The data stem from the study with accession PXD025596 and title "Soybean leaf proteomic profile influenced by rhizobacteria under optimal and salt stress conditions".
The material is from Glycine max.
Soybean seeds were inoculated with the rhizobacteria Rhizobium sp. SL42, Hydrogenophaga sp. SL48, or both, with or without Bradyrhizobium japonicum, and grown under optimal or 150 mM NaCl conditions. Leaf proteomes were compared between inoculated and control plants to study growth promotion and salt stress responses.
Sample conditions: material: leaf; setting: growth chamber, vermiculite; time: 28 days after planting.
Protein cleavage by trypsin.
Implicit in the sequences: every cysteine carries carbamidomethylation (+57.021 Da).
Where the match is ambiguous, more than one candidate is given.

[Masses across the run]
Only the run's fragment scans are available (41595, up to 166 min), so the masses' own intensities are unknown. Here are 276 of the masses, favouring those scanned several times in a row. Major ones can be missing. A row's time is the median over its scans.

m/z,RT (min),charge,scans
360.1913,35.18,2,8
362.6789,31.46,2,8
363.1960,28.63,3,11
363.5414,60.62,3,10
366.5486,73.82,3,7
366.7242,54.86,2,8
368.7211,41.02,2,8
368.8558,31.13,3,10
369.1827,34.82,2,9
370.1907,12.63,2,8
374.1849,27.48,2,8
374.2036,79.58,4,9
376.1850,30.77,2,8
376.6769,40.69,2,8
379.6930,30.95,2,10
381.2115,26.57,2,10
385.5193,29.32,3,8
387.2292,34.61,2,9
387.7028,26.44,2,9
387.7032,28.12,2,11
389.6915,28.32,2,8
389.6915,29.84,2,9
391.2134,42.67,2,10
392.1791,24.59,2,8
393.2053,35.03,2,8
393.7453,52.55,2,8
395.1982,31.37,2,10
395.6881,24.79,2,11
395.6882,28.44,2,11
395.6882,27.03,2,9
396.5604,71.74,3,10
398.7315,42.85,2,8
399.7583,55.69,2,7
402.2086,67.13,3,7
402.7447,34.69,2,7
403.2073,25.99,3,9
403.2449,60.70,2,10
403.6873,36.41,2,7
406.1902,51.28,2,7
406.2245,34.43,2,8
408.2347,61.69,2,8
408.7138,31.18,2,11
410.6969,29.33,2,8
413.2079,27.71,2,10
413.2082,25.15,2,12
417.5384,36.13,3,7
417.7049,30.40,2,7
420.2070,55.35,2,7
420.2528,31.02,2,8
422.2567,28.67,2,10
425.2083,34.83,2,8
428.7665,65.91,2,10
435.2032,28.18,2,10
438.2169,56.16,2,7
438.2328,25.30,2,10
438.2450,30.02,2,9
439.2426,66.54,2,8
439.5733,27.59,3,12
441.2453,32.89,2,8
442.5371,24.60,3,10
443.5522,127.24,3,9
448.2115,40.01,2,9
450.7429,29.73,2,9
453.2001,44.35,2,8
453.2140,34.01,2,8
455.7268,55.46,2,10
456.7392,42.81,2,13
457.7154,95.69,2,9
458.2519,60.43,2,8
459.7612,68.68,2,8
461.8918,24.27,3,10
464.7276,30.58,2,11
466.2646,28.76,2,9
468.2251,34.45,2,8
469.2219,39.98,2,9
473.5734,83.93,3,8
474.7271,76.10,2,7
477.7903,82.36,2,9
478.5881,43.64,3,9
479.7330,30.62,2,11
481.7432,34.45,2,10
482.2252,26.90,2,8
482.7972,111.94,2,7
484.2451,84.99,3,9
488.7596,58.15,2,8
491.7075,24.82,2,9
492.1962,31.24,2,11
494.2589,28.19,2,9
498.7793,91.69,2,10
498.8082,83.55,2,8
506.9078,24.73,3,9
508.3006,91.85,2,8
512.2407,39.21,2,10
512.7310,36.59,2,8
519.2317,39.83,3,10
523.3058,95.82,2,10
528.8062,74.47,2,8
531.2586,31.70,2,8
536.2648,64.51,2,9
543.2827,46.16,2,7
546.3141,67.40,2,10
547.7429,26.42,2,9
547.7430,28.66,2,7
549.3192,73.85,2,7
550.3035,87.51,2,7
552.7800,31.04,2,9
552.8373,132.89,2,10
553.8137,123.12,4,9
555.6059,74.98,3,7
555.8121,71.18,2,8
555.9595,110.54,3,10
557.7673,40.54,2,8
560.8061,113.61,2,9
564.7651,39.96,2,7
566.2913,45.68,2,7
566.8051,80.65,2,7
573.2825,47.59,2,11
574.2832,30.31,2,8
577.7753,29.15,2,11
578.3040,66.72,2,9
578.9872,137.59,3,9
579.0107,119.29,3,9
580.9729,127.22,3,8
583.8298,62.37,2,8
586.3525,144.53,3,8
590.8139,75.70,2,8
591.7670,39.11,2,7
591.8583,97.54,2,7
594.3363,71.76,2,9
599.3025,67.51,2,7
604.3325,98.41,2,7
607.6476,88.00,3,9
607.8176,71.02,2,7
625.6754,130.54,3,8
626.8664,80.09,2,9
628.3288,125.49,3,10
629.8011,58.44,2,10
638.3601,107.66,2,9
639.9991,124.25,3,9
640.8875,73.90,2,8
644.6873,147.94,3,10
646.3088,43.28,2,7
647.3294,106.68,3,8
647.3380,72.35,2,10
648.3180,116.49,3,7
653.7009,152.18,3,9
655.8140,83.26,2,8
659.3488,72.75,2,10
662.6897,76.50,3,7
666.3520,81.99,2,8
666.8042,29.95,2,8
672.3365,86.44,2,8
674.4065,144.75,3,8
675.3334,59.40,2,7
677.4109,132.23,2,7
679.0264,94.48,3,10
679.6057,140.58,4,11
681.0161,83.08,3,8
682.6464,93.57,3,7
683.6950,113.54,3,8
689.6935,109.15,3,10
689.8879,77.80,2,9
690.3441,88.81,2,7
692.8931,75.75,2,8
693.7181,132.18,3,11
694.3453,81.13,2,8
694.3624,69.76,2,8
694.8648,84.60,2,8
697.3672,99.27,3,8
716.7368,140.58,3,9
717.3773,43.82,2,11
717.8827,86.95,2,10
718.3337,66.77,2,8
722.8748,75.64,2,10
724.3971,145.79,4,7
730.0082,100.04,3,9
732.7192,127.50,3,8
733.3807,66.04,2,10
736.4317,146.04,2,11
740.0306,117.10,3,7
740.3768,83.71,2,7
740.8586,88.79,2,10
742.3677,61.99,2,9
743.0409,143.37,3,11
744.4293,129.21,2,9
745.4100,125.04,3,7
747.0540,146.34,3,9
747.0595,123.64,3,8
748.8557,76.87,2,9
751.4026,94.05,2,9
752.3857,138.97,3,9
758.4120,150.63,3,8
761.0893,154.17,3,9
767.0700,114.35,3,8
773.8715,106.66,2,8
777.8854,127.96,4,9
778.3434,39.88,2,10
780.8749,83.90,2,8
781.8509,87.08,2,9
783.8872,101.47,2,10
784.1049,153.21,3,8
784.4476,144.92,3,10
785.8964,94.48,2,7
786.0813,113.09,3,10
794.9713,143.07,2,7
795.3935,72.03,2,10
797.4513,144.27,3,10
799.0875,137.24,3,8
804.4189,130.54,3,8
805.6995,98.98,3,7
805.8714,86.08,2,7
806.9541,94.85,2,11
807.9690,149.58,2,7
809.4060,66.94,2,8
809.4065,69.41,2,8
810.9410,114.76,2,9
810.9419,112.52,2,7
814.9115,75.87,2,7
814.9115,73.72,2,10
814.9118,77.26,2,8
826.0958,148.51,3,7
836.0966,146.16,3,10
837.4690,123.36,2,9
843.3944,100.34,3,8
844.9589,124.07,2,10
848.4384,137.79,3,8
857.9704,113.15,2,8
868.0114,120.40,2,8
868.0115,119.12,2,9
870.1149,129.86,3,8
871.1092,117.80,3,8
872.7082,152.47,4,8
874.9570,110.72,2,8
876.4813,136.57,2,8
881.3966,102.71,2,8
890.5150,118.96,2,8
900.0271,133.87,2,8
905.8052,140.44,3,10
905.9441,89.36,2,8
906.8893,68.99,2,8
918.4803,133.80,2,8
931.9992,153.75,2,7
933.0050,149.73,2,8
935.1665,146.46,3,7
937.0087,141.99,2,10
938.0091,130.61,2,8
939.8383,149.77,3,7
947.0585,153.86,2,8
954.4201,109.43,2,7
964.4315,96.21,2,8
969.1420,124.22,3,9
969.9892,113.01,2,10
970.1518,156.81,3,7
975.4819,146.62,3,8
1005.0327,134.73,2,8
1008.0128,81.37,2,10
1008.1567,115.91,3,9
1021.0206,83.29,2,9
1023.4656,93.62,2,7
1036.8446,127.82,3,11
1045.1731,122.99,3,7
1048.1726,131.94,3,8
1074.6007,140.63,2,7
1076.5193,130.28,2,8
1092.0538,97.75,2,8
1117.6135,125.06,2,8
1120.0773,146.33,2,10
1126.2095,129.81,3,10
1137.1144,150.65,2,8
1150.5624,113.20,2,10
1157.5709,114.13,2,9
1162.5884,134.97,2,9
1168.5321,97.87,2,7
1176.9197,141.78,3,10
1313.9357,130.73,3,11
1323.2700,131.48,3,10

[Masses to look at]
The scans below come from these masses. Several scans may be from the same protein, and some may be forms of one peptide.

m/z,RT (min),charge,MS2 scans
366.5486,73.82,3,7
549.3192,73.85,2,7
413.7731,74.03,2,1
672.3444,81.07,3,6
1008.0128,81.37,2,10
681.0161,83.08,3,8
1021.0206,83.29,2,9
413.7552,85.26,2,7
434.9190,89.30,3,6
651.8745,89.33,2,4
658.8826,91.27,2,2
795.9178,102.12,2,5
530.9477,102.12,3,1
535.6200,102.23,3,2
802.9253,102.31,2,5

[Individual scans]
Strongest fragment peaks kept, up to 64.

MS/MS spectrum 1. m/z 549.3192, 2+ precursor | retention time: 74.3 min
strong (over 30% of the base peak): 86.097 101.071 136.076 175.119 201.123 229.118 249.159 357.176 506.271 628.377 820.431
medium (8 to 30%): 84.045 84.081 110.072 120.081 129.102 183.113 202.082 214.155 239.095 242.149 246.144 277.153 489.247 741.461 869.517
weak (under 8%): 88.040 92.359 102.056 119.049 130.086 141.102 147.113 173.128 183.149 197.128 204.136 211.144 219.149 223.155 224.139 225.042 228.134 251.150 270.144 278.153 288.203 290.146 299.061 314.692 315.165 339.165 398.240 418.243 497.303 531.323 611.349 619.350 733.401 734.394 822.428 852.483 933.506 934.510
Interpreted peaks:
y1 +R: 175.119
y2 +D: 290.146
y3 +K: 418.243
y4 +L: 531.323
y5 +P: 628.377
y5++: 314.692
y6 +L: 741.461
y7 +Q: 869.517
b2 +DL: 229.118
b3 +Q: 357.176
y5-NH3: 611.349
b3-H2O: 339.165
a1: 88.040
a2: 201.123
internal LP-CO: 183.149
internal LP: 211.144
internal LQ-CO: 214.155
internal LQ: 242.149
Imm-Q-NH3: 84.045
Imm-K-NH3: 84.081
Imm-L/I: 86.097
Imm-Q: 101.071
Interpretation: DLQLPLKDR
Posterior probability: 0.99
Other candidates: none close
Source protein: 16 kDa subunit of oxygen evolving system of photosystem II (C6SXP3)

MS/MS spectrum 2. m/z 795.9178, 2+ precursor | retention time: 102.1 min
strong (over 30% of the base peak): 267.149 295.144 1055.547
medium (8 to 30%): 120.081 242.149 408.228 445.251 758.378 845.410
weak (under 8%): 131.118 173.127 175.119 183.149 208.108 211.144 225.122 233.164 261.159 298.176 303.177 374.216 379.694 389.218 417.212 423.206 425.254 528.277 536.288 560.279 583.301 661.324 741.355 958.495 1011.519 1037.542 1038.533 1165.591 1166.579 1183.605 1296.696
Interpreted peaks:
y1 +R: 175.119
y2 +Q: 303.177
y3 +A: 374.216
y4 +A: 445.251
y5 +D: 560.279
y6 +T: 661.324
y7 +P: 758.378
y7++: 379.694
y8 +S: 845.410
y8++: 423.206
y9 +L: 958.495
y10 +P: 1055.547
y10++: 528.277
y11 +Q: 1183.605
y12 +L: 1296.696
b2 +FF: 295.144
b3 +L: 408.228
b4 +Q: 536.288
y7-NH3: 741.355
y10-H2O: 1037.542
y11-H2O: 1165.591
y11-NH3: 1166.579
y11-H2O++: 583.301
a2: 267.149
internal PL-CO: 183.149
internal PL: 211.144
internal FL-CO: 233.164
internal LQ: 242.149
internal FL: 261.159
internal PLS: 298.176
internal FLQ: 389.218
Imm-F: 120.081
Interpretation: FFLQPLSPTDAAQR
Posterior probability: 0.99
Other candidates: none close
Source protein: a variant or close relative of 16 kDa subunit of oxygen evolving system of photosystem II (C6SXP3)

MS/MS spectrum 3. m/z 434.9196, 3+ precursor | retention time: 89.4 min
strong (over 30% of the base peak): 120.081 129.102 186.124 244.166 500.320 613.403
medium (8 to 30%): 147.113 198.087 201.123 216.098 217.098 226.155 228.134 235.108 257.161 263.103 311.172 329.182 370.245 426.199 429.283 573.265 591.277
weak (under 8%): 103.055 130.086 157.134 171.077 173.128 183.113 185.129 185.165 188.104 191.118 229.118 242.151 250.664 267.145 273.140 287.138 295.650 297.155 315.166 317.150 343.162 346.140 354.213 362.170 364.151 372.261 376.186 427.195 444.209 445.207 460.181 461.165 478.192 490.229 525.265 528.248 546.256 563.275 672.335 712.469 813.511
Interpreted peaks:
y1 +K: 147.113
y2 +P: 244.166
y3 +K: 372.261
y4 +G: 429.283
y5 +A: 500.320
y5++: 250.664
y6 +I: 613.403
y7 +V: 712.469
y8 +T: 813.511
b2 +FD: 263.103
b3 +L: 376.186
b4 +N: 490.229
b5 +T: 591.277
y1-H2O: 129.102
y1-NH3: 130.086
y2-H2O: 226.155
y5-NH3++: 242.151
b5-H2O: 573.265
b6-H2O: 672.335
a2: 235.108
internal IA-CO: 157.134
internal TV-CO: 173.128
internal TV-H2O: 183.113
internal IA: 185.129
internal GK: 186.124
internal NT-CO: 188.104
internal NT-H2O: 198.087
internal TV: 201.123
internal NT: 216.098
internal LN: 228.134
internal DL: 229.118
internal AGK: 257.161
internal NTV-H2O: 297.155
internal LNT-H2O: 311.172
internal NTV: 315.166
internal LNT: 329.182
internal DLN: 343.162
internal AGKP: 354.213
internal IAGK: 370.245
internal DLNT: 444.209
Imm-F: 120.081
Interpretation: FDLNTVIAGKPK
Posterior probability: 0.99
Other candidates: none close
Source protein: 16 kDa subunit of oxygen evolving system of photosystem II (C6SXP3)

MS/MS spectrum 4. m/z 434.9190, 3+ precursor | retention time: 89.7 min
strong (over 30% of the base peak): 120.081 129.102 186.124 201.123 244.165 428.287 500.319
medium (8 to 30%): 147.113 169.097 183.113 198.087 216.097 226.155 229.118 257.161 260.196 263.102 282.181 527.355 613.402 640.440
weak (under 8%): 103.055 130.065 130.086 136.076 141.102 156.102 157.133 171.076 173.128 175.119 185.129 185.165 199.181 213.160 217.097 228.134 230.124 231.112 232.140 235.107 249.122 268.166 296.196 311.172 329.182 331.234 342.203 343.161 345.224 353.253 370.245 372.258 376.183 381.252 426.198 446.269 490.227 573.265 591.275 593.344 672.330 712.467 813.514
The same precursor as scan 3 and at about the same time. The peaks in common include that scan's b5, y1, y2, y3, y5, y6, y7 and y8.
Interpreted peaks:
y1 +K: 147.113
y2 +P: 244.165
y3 +K: 372.258
y5 +AG: 500.319
y6 +I: 613.402
y7 +V: 712.467
y8 +T: 813.514
b2 +FD: 263.102
b3 +L: 376.183
b4 +N: 490.227
b5 +T: 591.275
y1-H2O: 129.102
y1-NH3: 130.086
y2-H2O: 226.155
b5-H2O: 573.265
b6-H2O: 672.330
a2: 235.107
internal AGK: 257.161
internal LNT-H2O: 311.172
internal LNT: 329.182
internal DLN: 343.161
internal IAGK: 370.245
Imm-F: 120.081
Interpretation: FDLNTVIAGKPK
Posterior probability: 0.99
Other candidates: none close
Source protein: 16 kDa subunit of oxygen evolving system of photosystem II (C6SXP3)

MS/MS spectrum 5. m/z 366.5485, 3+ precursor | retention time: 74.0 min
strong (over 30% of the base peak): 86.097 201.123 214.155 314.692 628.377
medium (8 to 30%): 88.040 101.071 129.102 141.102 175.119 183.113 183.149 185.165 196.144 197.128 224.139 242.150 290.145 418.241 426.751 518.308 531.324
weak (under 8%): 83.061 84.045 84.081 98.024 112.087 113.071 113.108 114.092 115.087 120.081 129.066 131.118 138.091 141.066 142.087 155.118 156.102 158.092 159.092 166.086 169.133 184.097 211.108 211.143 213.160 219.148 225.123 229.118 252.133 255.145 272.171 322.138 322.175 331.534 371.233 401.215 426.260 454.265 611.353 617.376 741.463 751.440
The same neutral mass as scan 1, at another charge and at about the same time. The peaks in common include scan 1's b2, y1, y2, y3, y4, y5, y5++ and y6.
Interpreted peaks:
y1 +R: 175.119
y2 +D: 290.145
y3 +K: 418.241
y4 +L: 531.324
y5 +P: 628.377
y5++: 314.692
y6 +L: 741.463
y6++: 371.233
b2 +DL: 229.118
y1-NH3: 158.092
y3-NH3: 401.215
y5-NH3: 611.353
y7-H2O++: 426.260
y7-NH3++: 426.751
b2-H2O: 211.108
a1: 88.040
a2: 201.123
internal LP-CO: 183.149
internal LP: 211.143
internal LQ-CO: 214.155
internal LQ: 242.150
internal PLKD: 454.265
Imm-Q-NH3: 84.045
Imm-K-NH3: 84.081
Imm-L/I: 86.097
Imm-Q: 101.071
Imm-R-NH3: 112.087
Interpretation: DLQLPLKDR
Posterior probability: 0.99
Other candidates: none close
Source protein: 16 kDa subunit of oxygen evolving system of photosystem II (C6SXP3)

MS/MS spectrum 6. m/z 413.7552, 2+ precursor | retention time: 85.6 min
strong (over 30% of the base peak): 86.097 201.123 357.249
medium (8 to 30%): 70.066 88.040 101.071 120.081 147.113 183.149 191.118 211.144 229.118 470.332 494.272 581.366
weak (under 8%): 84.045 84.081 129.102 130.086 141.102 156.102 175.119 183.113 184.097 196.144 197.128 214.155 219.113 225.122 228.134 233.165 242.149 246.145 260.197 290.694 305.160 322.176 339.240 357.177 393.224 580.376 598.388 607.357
Against scan 5, the neutral mass is about 271.13 Da lighter. The peaks in common include that scan's b2. Moved by the same mass: that scan's y3 to 147.113 (y1 here), y4 to 260.197 (y2 here), y5 to 357.249 (y3 here), y6 to 470.332 (y4 here).
Interpreted peaks:
y1 +K: 147.113
y2 +L: 260.197
y3 +P: 357.249
y4 +L: 470.332
y5 +Q: 598.388
b2 +DL: 229.118
b3 +Q: 357.177
y1-H2O: 129.102
y1-NH3: 130.086
y3-H2O: 339.240
y5-NH3: 581.366
a1: 88.040
a2: 201.123
internal LP-CO: 183.149
internal LP: 211.144
internal LQ-CO: 214.155
internal LQ: 242.149
Imm-P: 70.066
Imm-Q-NH3: 84.045
Imm-K-NH3: 84.081
Imm-L/I: 86.097
Imm-Q: 101.071
Interpretation: DLQLPLK
Posterior probability: 0.99
Other candidates: none close
Source protein: 16 kDa subunit of oxygen evolving system of photosystem II (C6SXP3)

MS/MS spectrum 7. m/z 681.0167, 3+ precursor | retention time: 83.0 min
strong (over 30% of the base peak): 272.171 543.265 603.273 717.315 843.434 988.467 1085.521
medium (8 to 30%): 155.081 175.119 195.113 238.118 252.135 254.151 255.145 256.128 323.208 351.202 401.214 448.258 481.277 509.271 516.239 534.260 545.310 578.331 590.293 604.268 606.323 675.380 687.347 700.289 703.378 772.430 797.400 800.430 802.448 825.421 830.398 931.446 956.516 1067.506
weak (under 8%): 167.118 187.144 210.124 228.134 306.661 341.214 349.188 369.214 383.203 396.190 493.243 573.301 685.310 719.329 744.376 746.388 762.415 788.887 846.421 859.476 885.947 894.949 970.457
Interpreted peaks:
y1 +R: 175.119
y2 +P: 272.171
y3 +E: 401.214
y4 +D: 516.239
y5 +S: 603.273
y6 +N: 717.315
y7 +L: 830.398
y8 +T: 931.446
y9 +G: 988.467
y10 +P: 1085.521
y10++: 543.265
y16++: 797.400
b3 +VGP: 254.151
b4 +P: 351.202
b5 +P: 448.258
b6 +P: 545.310
b10: 843.434
b11 +L: 956.516
y2-NH3: 255.145
y3-H2O: 383.203
y6-NH3: 700.289
y9-H2O: 970.457
y10-H2O: 1067.506
y10-H2O++: 534.260
y16-NH3++: 788.887
b10-H2O: 825.421
a4: 323.208
internal GP: 155.081
internal PP-CO: 167.118
internal PP: 195.113
internal LN: 228.134
internal PGT-H2O: 238.118
internal GPP: 252.135
internal PGT: 256.128
internal GPPP: 349.188
internal LPGT: 369.214
internal PPSGG: 396.190
internal PPPSGG: 493.243
internal PPSGGL: 509.271
internal PPPPPS: 573.301
Interpretation: VGPPPPPSGGLPGTLNSDEPR
Posterior probability: 0.99
Other candidates: none close
Source protein: a variant or close relative of 16 kDa subunit of oxygen evolving system of photosystem II (C6SXP3)

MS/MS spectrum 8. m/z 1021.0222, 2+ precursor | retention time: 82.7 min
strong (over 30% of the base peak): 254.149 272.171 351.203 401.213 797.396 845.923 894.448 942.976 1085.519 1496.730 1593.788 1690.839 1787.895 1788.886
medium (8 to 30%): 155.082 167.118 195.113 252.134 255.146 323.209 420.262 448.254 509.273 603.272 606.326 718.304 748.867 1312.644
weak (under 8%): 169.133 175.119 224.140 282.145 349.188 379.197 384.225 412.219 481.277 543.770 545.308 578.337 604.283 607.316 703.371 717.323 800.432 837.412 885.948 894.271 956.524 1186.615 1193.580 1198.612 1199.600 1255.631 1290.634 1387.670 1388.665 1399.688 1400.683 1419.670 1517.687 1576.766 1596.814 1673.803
Same neutral mass as scan 7, at another charge and at about the same time. The peaks in common include scan 7's b11, y1, y2, y3, y5, y6, y10 and y16++.
Interpreted peaks:
y1 +R: 175.119
y2 +P: 272.171
y3 +E: 401.213
y5 +SD: 603.272
y6 +N: 717.323
y10: 1085.519
y11 +L: 1198.612
y12 +G: 1255.631
y13 +G: 1312.644
y14 +S: 1399.688
y15 +P: 1496.730
y15++: 748.867
y16 +P: 1593.788
y16++: 797.396
y17 +P: 1690.839
y17++: 845.923
y18 +P: 1787.895
y18++: 894.448
y19++ +P: 942.976
b3 +VGP: 254.149
b4 +P: 351.203
b5 +P: 448.254
b6 +P: 545.308
b11: 956.524
y2-NH3: 255.146
y16-NH3: 1576.766
y17-NH3: 1673.803
y17-NH3++: 837.412
a4: 323.209
a5: 420.262
internal GP: 155.082
internal PP-CO: 167.118
internal PP: 195.113
internal GPP: 252.134
internal PPS: 282.145
internal GPPP: 349.188
internal PPPS: 379.197
internal PSGGL: 412.219
internal PPSGGL: 509.273
y14 iso1: 1400.683
y18 iso1: 1788.886
Interpretation: VGPPPPPSGGLPGTLNSDEPR
Posterior probability: 0.99
Other candidates: none close
Source protein: a variant or close relative of 16 kDa subunit of oxygen evolving system of photosystem II (C6SXP3)

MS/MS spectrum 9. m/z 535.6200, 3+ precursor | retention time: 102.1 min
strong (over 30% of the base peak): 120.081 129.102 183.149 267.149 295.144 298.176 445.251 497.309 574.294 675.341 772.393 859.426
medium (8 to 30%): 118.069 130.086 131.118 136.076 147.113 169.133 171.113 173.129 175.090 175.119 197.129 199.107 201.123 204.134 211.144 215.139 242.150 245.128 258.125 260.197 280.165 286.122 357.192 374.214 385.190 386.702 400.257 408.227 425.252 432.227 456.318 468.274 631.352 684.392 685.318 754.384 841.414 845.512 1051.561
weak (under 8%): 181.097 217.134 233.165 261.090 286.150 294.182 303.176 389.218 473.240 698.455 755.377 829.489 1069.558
Interpreted peaks:
y1 +R: 175.119
y2 +Q: 303.176
y3 +A: 374.214
y4 +A: 445.251
y5 +E: 574.294
y6 +T: 675.341
y7 +P: 772.393
y7++: 386.702
y8 +S: 859.426
y10 +PL: 1069.558
b2 +FF: 295.144
b3 +L: 408.227
y2-NH3: 286.150
y7-H2O: 754.384
y8-H2O: 841.414
y10-H2O: 1051.561
a2: 267.149
internal PT-CO: 171.113
internal LS-CO: 173.129
internal PT-H2O: 181.097
internal PL-CO: 183.149
internal PT: 199.107
internal LS: 201.123
internal PL: 211.144
internal LQ: 242.150
internal PLS-H2O: 280.165
internal PLS: 298.176
internal FLQ: 389.218
Imm-F: 120.081
Interpretation: FFLQPLSPTEAAQR
Posterior probability: 0.99
Other candidates: none close
Source protein: 16 kDa subunit of oxygen evolving system of photosystem II (C6SXP3)

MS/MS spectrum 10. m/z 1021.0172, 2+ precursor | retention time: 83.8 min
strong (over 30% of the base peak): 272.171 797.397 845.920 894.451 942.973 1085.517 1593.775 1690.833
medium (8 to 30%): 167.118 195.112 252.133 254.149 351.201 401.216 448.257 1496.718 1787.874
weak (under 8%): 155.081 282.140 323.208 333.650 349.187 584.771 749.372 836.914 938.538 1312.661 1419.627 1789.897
Same neutral mass as scan 7, in a different charge state. Shared peaks include that scan's b3, b4, b5, y2, y3, y10 and y16++.
Interpreted peaks:
y2 +PR: 272.171
y3 +E: 401.216
y10: 1085.517
y13 +GGL: 1312.661
y15 +PS: 1496.718
y16 +P: 1593.775
y16++: 797.397
y17 +P: 1690.833
y17++: 845.920
y18 +P: 1787.874
y18++: 894.451
y19++ +P: 942.973
b3 +VGP: 254.149
b4 +P: 351.201
b5 +P: 448.257
y17-H2O++: 836.914
a4: 323.208
internal GP: 155.081
internal PP-CO: 167.118
internal PP: 195.112
internal GPP: 252.133
internal GPPP: 349.187
Interpretation: VGPPPPPSGGLPGTLNSDEPR
Posterior probability: 0.90
Other candidates: none close
Source protein: a variant or close relative of 16 kDa subunit of oxygen evolving system of photosystem II (C6SXP3)

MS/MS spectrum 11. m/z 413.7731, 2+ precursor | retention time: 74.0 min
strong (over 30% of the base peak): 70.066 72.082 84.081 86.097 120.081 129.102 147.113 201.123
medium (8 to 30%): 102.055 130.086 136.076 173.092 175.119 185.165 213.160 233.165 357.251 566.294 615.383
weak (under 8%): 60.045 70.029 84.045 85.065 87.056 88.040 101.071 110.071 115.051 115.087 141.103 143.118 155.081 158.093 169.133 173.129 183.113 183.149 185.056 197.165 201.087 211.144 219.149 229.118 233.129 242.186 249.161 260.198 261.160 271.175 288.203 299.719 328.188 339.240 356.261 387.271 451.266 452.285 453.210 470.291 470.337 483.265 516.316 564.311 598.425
Interpreted peaks:
y1 +K: 147.113
y2 +L: 260.198
y3 +P: 357.251
y4 +L: 470.337
y5 +K: 598.425
y5++: 299.719
y6++ +L: 356.261
b2 +DL: 229.118
b4 +KL: 470.291
y1-H2O: 129.102
y1-NH3: 130.086
y2-H2O: 242.186
y3-H2O: 339.240
b4-H2O: 452.285
a1: 88.040
a2: 201.123
internal LP-CO: 183.149
internal LP: 211.144
Imm-P: 70.066
Imm-K-NH3: 84.081
Imm-L/I: 86.097
Interpretation: DLKLPLK
Posterior probability: 0.99
Other candidates: none close
Source protein: a variant or close relative of 16 kDa subunit of oxygen evolving system of photosystem II (C6SXP3)

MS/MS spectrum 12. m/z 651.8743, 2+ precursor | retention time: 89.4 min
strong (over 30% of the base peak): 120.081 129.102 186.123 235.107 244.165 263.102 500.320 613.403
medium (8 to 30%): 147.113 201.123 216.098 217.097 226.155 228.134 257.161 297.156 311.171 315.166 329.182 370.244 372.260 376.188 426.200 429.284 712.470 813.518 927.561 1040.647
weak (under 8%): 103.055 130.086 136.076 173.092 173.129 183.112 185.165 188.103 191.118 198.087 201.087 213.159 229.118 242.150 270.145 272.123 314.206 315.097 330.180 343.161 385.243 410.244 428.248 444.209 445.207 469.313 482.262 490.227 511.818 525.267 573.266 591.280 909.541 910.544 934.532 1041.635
The same neutral mass as scan 4, at another charge and at about the same time. The peaks in common include that scan's b5, y1, y2, y3, y5, y6, y7 and y8.
Interpreted peaks:
y1 +K: 147.113
y2 +P: 244.165
y3 +K: 372.260
y4 +G: 429.284
y5 +A: 500.320
y6 +I: 613.403
y7 +V: 712.470
y8 +T: 813.518
y9 +N: 927.561
y10 +L: 1040.647
b2 +FD: 263.102
b3 +L: 376.188
b4 +N: 490.227
b5 +T: 591.280
y1-H2O: 129.102
y1-NH3: 130.086
y2-H2O: 226.155
y9-NH3: 910.544
y10-H2O++: 511.818
b5-H2O: 573.266
a2: 235.107
internal TV-CO: 173.129
internal TV-H2O: 183.112
internal VI-CO: 185.165
internal GK: 186.123
internal NT-CO: 188.103
internal NT-H2O: 198.087
internal TV: 201.123
internal VI: 213.159
internal NT: 216.098
internal LN: 228.134
internal DL: 229.118
internal IAG: 242.150
internal AGK: 257.161
internal NTV-H2O: 297.156
internal LNT-H2O: 311.171
internal TVI: 314.206
internal NTV: 315.166
internal LNT: 329.182
internal DLN: 343.161
internal IAGK: 370.244
internal TVIA: 385.243
internal LNTV: 428.248
internal DLNT: 444.209
Imm-F: 120.081
Interpretation: FDLNTVIAGKPK
Posterior probability: 0.99
Other candidates: none close
Source protein: 16 kDa subunit of oxygen evolving system of photosystem II (C6SXP3)

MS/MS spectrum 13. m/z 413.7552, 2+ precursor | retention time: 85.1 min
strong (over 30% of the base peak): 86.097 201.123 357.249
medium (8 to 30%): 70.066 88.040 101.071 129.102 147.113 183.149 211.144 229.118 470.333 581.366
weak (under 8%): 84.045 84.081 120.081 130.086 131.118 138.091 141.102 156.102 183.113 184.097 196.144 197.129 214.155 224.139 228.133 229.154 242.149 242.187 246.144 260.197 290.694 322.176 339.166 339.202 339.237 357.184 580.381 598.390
Same precursor as scan 6. The peaks in common include that scan's b2, y1, y2, y3, y4 and y5.
Interpreted peaks:
y1 +K: 147.113
y2 +L: 260.197
y3 +P: 357.249
y4 +L: 470.333
y5 +Q: 598.390
b2 +DL: 229.118
y1-H2O: 129.102
y1-NH3: 130.086
y2-H2O: 242.187
y3-H2O: 339.237
y5-NH3: 581.366
b3-H2O: 339.166
a1: 88.040
a2: 201.123
internal LP-CO: 183.149
internal LP: 211.144
internal LQ-CO: 214.155
internal LQ: 242.149
internal QLP: 339.202
Imm-P: 70.066
Imm-Q-NH3: 84.045
Imm-K-NH3: 84.081
Imm-L/I: 86.097
Imm-Q: 101.071
Interpretation: DLQLPLK
Posterior probability: 0.99
Other candidates: none close
Source protein: 16 kDa subunit of oxygen evolving system of photosystem II (C6SXP3)

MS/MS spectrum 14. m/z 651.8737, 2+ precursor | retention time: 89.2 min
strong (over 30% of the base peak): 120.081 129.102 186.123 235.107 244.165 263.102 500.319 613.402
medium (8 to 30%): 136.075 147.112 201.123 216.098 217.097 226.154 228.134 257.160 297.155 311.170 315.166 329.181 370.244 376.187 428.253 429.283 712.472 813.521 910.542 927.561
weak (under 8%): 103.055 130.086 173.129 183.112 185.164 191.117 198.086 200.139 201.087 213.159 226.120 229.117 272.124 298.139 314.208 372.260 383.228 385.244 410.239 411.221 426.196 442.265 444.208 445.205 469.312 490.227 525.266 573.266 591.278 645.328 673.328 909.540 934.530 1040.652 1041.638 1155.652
Same precursor as scan 12 and at about the same time. Shared peaks include scan 12's y3, y4, y5, y6, y7, y8, y9 and y10.
Interpreted peaks:
y1 +K: 147.112
y2 +P: 244.165
y3 +K: 372.260
y4 +G: 429.283
y5 +A: 500.319
y6 +I: 613.402
y7 +V: 712.472
y8 +T: 813.521
y9 +N: 927.561
y10 +L: 1040.652
b2 +FD: 263.102
b3 +L: 376.187
b4 +N: 490.227
b5 +T: 591.278
y1-H2O: 129.102
y1-NH3: 130.086
y2-H2O: 226.154
y9-H2O: 909.540
y9-NH3: 910.542
b5-H2O: 573.266
a2: 235.107
internal TV-CO: 173.129
internal TV-H2O: 183.112
internal VI-CO: 185.164
internal GK: 186.123
internal NT-H2O: 198.086
internal LN-CO: 200.139
internal TV: 201.123
internal VI: 213.159
internal NT: 216.098
internal LN: 228.134
internal DL: 229.117
internal AGK: 257.160
internal NTV-H2O: 297.155
internal LNT-H2O: 311.170
internal TVI: 314.208
internal NTV: 315.166
internal LNT: 329.181
internal IAGK: 370.244
internal TVIA: 385.244
internal LNTV: 428.253
internal DLNT: 444.208
Imm-F: 120.081
Interpretation: FDLNTVIAGKPK
Posterior probability: 0.99
Other candidates: none close
Source protein: 16 kDa subunit of oxygen evolving system of photosystem II (C6SXP3)

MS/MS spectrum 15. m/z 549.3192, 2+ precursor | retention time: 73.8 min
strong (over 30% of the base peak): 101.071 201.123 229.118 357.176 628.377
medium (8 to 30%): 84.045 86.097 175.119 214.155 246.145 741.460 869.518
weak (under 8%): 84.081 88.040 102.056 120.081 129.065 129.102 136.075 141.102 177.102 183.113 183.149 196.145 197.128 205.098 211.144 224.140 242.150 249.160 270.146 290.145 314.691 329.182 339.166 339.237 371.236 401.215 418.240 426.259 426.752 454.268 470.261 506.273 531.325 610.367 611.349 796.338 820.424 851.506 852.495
The same precursor as scan 1 and at about the same time. Shared peaks include scan 1's y1, y2, y3, y4, y5, y5++, y6 and y7.
Interpreted peaks:
y1 +R: 175.119
y2 +D: 290.145
y3 +K: 418.240
y4 +L: 531.325
y5 +P: 628.377
y5++: 314.691
y6 +L: 741.460
y6++: 371.236
y7 +Q: 869.518
b2 +DL: 229.118
b3 +Q: 357.176
b4 +L: 470.261
y3-NH3: 401.215
y5-H2O: 610.367
y5-NH3: 611.349
y7-H2O: 851.506
y7-NH3: 852.495
y7-H2O++: 426.259
y7-NH3++: 426.752
b3-H2O: 339.166
a1: 88.040
a2: 201.123
a3: 329.182
internal LP-CO: 183.149
internal LP: 211.144
internal LQ-CO: 214.155
internal LQ: 242.150
internal PLK: 339.237
internal PLKD: 454.268
Imm-Q-NH3: 84.045
Imm-K-NH3: 84.081
Imm-L/I: 86.097
Imm-Q: 101.071
Interpretation: DLQLPLKDR
Posterior probability: 0.99
Other candidates: none close
Source protein: 16 kDa subunit of oxygen evolving system of photosystem II (C6SXP3)

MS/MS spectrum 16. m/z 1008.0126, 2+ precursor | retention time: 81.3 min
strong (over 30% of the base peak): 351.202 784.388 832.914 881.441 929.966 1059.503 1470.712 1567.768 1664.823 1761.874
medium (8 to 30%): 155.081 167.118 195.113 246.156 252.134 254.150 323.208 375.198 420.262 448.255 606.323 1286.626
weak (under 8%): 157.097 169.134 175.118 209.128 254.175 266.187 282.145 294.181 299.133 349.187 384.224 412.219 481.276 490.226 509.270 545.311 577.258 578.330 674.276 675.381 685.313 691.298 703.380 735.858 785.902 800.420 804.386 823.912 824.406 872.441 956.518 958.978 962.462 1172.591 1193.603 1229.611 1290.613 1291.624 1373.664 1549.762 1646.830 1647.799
Interpreted peaks:
y1 +R: 175.118
y2 +A: 246.156
y3 +E: 375.198
y4 +D: 490.226
y5 +S: 577.258
y6 +N: 691.298
y7 +L: 804.386
y9 +GT: 962.462
y10 +P: 1059.503
y11 +L: 1172.591
y12 +G: 1229.611
y13 +G: 1286.626
y14 +S: 1373.664
y15 +P: 1470.712
y15++: 735.858
y16 +P: 1567.768
y16++: 784.388
y17 +P: 1664.823
y17++: 832.914
y18 +P: 1761.874
y18++: 881.441
y19++ +P: 929.966
b2 +VG: 157.097
b3 +P: 254.150
b4 +P: 351.202
b5 +P: 448.255
b6 +P: 545.311
b11: 956.518
y6-NH3: 674.276
y16-H2O: 1549.762
y17-NH3: 1647.799
y17-H2O++: 823.912
y17-NH3++: 824.406
y18-H2O++: 872.441
a4: 323.208
a5: 420.262
internal GP: 155.081
internal PP-CO: 167.118
internal PP: 195.113
internal GPP: 252.134
internal PPS: 282.145
internal PSGG: 299.133
internal GPPP: 349.187
internal PSGGL: 412.219
internal PPSGGL: 509.270
Interpretation: VGPPPPPSGGLPGTLNSDEAR
Posterior probability: 0.99
Other candidates: none close
Source protein: 16 kDa subunit of oxygen evolving system of photosystem II (C6SXP3)

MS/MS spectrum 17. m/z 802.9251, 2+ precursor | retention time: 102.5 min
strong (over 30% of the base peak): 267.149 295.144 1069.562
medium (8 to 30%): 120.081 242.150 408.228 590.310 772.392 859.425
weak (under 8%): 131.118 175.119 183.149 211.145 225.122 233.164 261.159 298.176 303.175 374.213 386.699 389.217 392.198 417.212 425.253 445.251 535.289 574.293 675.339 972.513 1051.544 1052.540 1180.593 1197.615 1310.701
The same neutral mass as scan 9, in a different charge state and at about the same time. Recurring here: scan 9's y3, y4, y5, y6, y7, y7++, y8 and y10.
Interpreted peaks:
y1 +R: 175.119
y2 +Q: 303.175
y3 +A: 374.213
y4 +A: 445.251
y5 +E: 574.293
y6 +T: 675.339
y7 +P: 772.392
y7++: 386.699
y8 +S: 859.425
y9 +L: 972.513
y10 +P: 1069.562
y10++: 535.289
y11 +Q: 1197.615
y12 +L: 1310.701
b2 +FF: 295.144
b3 +L: 408.228
y10-H2O: 1051.544
y10-NH3: 1052.540
y11-NH3: 1180.593
y11-H2O++: 590.310
a2: 267.149
internal PL-CO: 183.149
internal PL: 211.145
internal FL-CO: 233.164
internal LQ: 242.150
internal FL: 261.159
internal PLS: 298.176
internal FLQ: 389.217
Imm-F: 120.081
Interpretation: FFLQPLSPTEAAQR
Posterior probability: 0.99
Other candidates: none close
Source protein: 16 kDa subunit of oxygen evolving system of photosystem II (C6SXP3)

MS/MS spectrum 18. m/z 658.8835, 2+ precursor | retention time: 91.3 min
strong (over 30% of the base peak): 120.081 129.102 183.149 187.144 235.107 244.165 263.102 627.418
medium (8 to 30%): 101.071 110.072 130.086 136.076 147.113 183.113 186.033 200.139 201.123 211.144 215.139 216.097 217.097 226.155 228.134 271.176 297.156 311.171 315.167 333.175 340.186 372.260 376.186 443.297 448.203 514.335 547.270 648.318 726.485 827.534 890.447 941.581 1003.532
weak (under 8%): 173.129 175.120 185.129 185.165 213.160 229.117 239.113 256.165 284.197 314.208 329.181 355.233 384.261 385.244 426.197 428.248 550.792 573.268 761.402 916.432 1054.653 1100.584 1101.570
Interpreted peaks:
y1 +K: 147.113
y2 +P: 244.165
y3 +K: 372.260
y4 +A: 443.297
y5 +A: 514.335
y6 +I: 627.418
y7 +V: 726.485
y8 +T: 827.534
y9 +N: 941.581
y10 +L: 1054.653
b2 +FD: 263.102
b3 +L: 376.186
y1-H2O: 129.102
y1-NH3: 130.086
y2-H2O: 226.155
y3-NH3: 355.233
b5-H2O: 573.268
a2: 235.107
internal TV-CO: 173.129
internal TV-H2O: 183.113
internal IA: 185.129
internal VI-CO: 185.165
internal AK: 200.139
internal TV: 201.123
internal VI: 213.160
internal NT: 216.097
internal LN: 228.134
internal DL: 229.117
internal IAA: 256.165
internal AAK: 271.176
internal VIA: 284.197
internal NTV-H2O: 297.156
internal LNT-H2O: 311.171
internal TVI: 314.208
internal NTV: 315.167
internal LNT: 329.181
internal IAAK: 384.261
internal TVIA: 385.244
internal LNTV: 428.248
Imm-F: 120.081
Interpretation: FDLNTVIAAKPK
Posterior probability: 0.99
Other candidates: none close
Source protein: a variant or close relative of 16 kDa subunit of oxygen evolving system of photosystem II (C6SXP3)

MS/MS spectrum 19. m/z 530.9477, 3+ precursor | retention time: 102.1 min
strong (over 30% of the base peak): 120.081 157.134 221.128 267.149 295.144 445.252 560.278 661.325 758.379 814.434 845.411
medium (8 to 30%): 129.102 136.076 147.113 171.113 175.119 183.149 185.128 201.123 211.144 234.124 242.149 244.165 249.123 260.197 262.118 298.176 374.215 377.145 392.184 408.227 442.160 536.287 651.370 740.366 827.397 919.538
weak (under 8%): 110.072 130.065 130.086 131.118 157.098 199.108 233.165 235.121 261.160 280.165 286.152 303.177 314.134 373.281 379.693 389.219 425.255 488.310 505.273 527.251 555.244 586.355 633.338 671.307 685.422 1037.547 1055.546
The same neutral mass as scan 2, in a different charge state and at about the same time. Recurring here: scan 2's y3, y4, y5, y6, y7, y7++, y8 and y10.
Interpreted peaks:
y1 +R: 175.119
y2 +Q: 303.177
y3 +A: 374.215
y4 +A: 445.252
y5 +D: 560.278
y6 +T: 661.325
y7 +P: 758.379
y7++: 379.693
y8 +S: 845.411
y10 +PL: 1055.546
b2 +FF: 295.144
b3 +L: 408.227
b4 +Q: 536.287
b5 +P: 633.338
y2-NH3: 286.152
y7-H2O: 740.366
y8-H2O: 827.397
a2: 267.149
internal PT-CO: 171.113
internal PL-CO: 183.149
internal PT: 199.108
internal LS: 201.123
internal PL: 211.144
internal FL-CO: 233.165
internal LQ: 242.149
internal FL: 261.160
internal PLS-H2O: 280.165
internal PLS: 298.176
internal PTD: 314.134
internal FLQ: 389.219
Imm-F: 120.081
Interpretation: FFLQPLSPTDAAQR
Posterior probability: 0.99
Other candidates: none close
Source protein: a variant or close relative of 16 kDa subunit of oxygen evolving system of photosystem II (C6SXP3)

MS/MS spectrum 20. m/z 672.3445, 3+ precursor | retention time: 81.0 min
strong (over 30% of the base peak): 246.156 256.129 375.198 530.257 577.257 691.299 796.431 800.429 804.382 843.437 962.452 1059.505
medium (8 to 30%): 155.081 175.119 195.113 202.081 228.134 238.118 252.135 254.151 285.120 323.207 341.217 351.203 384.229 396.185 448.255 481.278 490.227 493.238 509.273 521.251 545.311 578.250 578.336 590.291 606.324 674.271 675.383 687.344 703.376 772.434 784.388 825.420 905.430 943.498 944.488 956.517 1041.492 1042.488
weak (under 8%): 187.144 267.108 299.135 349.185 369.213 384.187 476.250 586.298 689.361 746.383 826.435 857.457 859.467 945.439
Same neutral mass as scan 16, at another charge and at about the same time. Shared peaks include that scan's y3, y4, y5, y6, y7, y9, y10 and y16++.
Interpreted peaks:
y1 +R: 175.119
y2 +A: 246.156
y3 +E: 375.198
y4 +D: 490.227
y5 +S: 577.257
y6 +N: 691.299
y7 +L: 804.382
y8 +T: 905.430
y9 +G: 962.452
y10 +P: 1059.505
y10++: 530.257
y16++: 784.388
b3 +VGP: 254.151
b4 +P: 351.203
b5 +P: 448.255
b6 +P: 545.311
b10: 843.437
b11 +L: 956.517
y6-NH3: 674.271
y10-H2O: 1041.492
y10-NH3: 1042.488
y10-H2O++: 521.251
b10-H2O: 825.420
a4: 323.207
internal GP: 155.081
internal PP: 195.113
internal NS: 202.081
internal LN: 228.134
internal PGT-H2O: 238.118
internal GPP: 252.135
internal PGT: 256.129
internal PSGG: 299.135
internal GPPP: 349.185
internal LPGT: 369.213
internal PPSGG: 396.185
internal PPPPS: 476.250
internal PPPSGG: 493.238
internal PPSGGL: 509.273
Interpretation: VGPPPPPSGGLPGTLNSDEAR
Posterior probability: 0.99
Other candidates: none close
Source protein: 16 kDa subunit of oxygen evolving system of photosystem II (C6SXP3)

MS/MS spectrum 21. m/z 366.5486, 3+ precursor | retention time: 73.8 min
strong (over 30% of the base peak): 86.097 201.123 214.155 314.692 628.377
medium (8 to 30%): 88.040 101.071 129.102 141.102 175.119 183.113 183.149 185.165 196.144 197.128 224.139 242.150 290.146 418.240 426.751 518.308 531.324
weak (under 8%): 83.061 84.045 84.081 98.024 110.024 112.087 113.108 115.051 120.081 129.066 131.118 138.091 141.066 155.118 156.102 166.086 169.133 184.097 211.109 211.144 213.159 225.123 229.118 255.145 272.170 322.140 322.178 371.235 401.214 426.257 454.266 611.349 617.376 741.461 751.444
The same neutral mass as scan 1, in a different charge state and at about the same time. Recurring here: scan 1's b2, y1, y2, y3, y4, y5, y5++ and y6.
Interpreted peaks:
y1 +R: 175.119
y2 +D: 290.146
y3 +K: 418.240
y4 +L: 531.324
y5 +P: 628.377
y5++: 314.692
y6 +L: 741.461
y6++: 371.235
b2 +DL: 229.118
y3-NH3: 401.214
y5-NH3: 611.349
y7-H2O++: 426.257
y7-NH3++: 426.751
b2-H2O: 211.109
a1: 88.040
a2: 201.123
internal LP-CO: 183.149
internal LP: 211.144
internal LQ-CO: 214.155
internal LQ: 242.150
internal PLKD: 454.266
Imm-Q-NH3: 84.045
Imm-K-NH3: 84.081
Imm-L/I: 86.097
Imm-Q: 101.071
Imm-R-NH3: 112.087
Interpretation: DLQLPLKDR
Posterior probability: 0.99
Other candidates: none close
Source protein: 16 kDa subunit of oxygen evolving system of photosystem II (C6SXP3)

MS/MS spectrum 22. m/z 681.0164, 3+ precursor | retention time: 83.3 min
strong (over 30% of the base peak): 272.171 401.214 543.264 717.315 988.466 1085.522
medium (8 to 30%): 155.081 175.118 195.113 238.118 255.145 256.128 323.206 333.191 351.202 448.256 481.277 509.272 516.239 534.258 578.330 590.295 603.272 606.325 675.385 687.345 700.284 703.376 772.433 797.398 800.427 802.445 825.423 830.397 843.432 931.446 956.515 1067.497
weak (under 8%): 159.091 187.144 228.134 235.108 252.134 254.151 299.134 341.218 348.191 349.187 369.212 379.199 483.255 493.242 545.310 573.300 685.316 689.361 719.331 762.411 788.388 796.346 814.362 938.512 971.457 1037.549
Same precursor as scan 7 and at about the same time. The peaks in common include that scan's y5, y6, y7, y8, y9, y10, y10++ and y16++.
Interpreted peaks:
y1 +R: 175.118
y2 +P: 272.171
y3 +E: 401.214
y4 +D: 516.239
y5 +S: 603.272
y6 +N: 717.315
y7 +L: 830.397
y8 +T: 931.446
y9 +G: 988.466
y10 +P: 1085.522
y10++: 543.264
y16++: 797.398
b3 +VGP: 254.151
b4 +P: 351.202
b5 +P: 448.256
b6 +P: 545.310
b10: 843.432
b11 +L: 956.515
y2-NH3: 255.145
y6-NH3: 700.284
y10-H2O++: 534.258
y16-H2O++: 788.388
b4-H2O: 333.191
b10-H2O: 825.423
b11-H2O: 938.512
a4: 323.206
internal GP: 155.081
internal PP: 195.113
internal LN: 228.134
internal PGT-H2O: 238.118
internal GPP: 252.134
internal PGT: 256.128
internal PSGG: 299.134
internal GPPP: 349.187
internal LPGT: 369.212
internal PPPS: 379.199
internal PGTLN: 483.255
internal PPPSGG: 493.242
internal PPSGGL: 509.272
internal PPPPPS: 573.300
Interpretation: VGPPPPPSGGLPGTLNSDEPR
Posterior probability: 0.99
Other candidates: none close
Source protein: a variant or close relative of 16 kDa subunit of oxygen evolving system of photosystem II (C6SXP3)

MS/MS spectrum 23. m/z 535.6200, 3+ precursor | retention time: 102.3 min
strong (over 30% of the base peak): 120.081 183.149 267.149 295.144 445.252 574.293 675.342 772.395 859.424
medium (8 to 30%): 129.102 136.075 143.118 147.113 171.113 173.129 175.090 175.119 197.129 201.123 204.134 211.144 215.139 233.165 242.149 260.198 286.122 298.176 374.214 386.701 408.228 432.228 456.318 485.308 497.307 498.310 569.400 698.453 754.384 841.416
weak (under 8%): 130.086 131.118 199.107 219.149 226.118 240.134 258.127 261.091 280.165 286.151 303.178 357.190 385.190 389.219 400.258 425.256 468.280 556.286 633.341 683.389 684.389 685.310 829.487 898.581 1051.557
Same precursor as scan 9 and at about the same time. The peaks in common include that scan's y2, y3, y4, y5, y6, y7, y7++ and y8.
Interpreted peaks:
y1 +R: 175.119
y2 +Q: 303.178
y3 +A: 374.214
y4 +A: 445.252
y5 +E: 574.293
y6 +T: 675.342
y7 +P: 772.395
y7++: 386.701
y8 +S: 859.424
b2 +FF: 295.144
b3 +L: 408.228
b5 +QP: 633.341
y2-NH3: 286.151
y3-NH3: 357.190
y5-H2O: 556.286
y7-H2O: 754.384
y8-H2O: 841.416
y10-H2O: 1051.557
a2: 267.149
internal PT-CO: 171.113
internal LS-CO: 173.129
internal PL-CO: 183.149
internal PT: 199.107
internal LS: 201.123
internal PL: 211.144
internal QP: 226.118
internal LQ: 242.149
internal PLS-H2O: 280.165
internal PLS: 298.176
internal FLQ: 389.219
Imm-F: 120.081
Interpretation: FFLQPLSPTEAAQR
Posterior probability: 0.99
Other candidates: none close
Source protein: 16 kDa subunit of oxygen evolving system of photosystem II (C6SXP3)

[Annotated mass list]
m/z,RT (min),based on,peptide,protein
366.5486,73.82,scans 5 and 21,DLQLPLKDR,16 kDa subunit of oxygen evolving system of photosystem II (C6SXP3)
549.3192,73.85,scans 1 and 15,DLQLPLKDR,16 kDa subunit of oxygen evolving system of photosystem II (C6SXP3)
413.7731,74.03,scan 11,DLKLPLK,a variant or close relative of 16 kDa subunit of oxygen evolving system of photosystem II (C6SXP3)
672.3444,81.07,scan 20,VGPPPPPSGGLPGTLNSDEAR,16 kDa subunit of oxygen evolving system of photosystem II (C6SXP3)
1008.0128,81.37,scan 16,VGPPPPPSGGLPGTLNSDEAR,16 kDa subunit of oxygen evolving system of photosystem II (C6SXP3)
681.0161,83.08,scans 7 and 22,VGPPPPPSGGLPGTLNSDEPR,a variant or close relative of 16 kDa subunit of oxygen evolving system of photosystem II (C6SXP3)
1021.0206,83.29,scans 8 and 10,VGPPPPPSGGLPGTLNSDEPR,a variant or close relative of 16 kDa subunit of oxygen evolving system of photosystem II (C6SXP3)
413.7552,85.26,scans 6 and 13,DLQLPLK,16 kDa subunit of oxygen evolving system of photosystem II (C6SXP3)
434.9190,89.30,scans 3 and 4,FDLNTVIAGKPK,16 kDa subunit of oxygen evolving system of photosystem II (C6SXP3)
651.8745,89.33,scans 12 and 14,FDLNTVIAGKPK,16 kDa subunit of oxygen evolving system of photosystem II (C6SXP3)
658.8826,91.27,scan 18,FDLNTVIAAKPK,a variant or close relative of 16 kDa subunit of oxygen evolving system of photosystem II (C6SXP3)
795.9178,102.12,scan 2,FFLQPLSPTDAAQR,a variant or close relative of 16 kDa subunit of oxygen evolving system of photosystem II (C6SXP3)
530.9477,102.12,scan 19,FFLQPLSPTDAAQR,a variant or close relative of 16 kDa subunit of oxygen evolving system of photosystem II (C6SXP3)
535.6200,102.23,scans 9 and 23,FFLQPLSPTEAAQR,16 kDa subunit of oxygen evolving system of photosystem II (C6SXP3)
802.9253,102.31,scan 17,FFLQPLSPTEAAQR,16 kDa subunit of oxygen evolving system of photosystem II (C6SXP3)

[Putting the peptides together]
- Scans 1, 2, 3, 4, 5, 6, 7, 8, 9, 10, 11, 12, 13, 14, 15, 16, 17, 18, 19, 20, 21, 22 and 23: 9 peptides of 16 kDa subunit of oxygen evolving system of photosystem II (C6SXP3) or of its close relatives.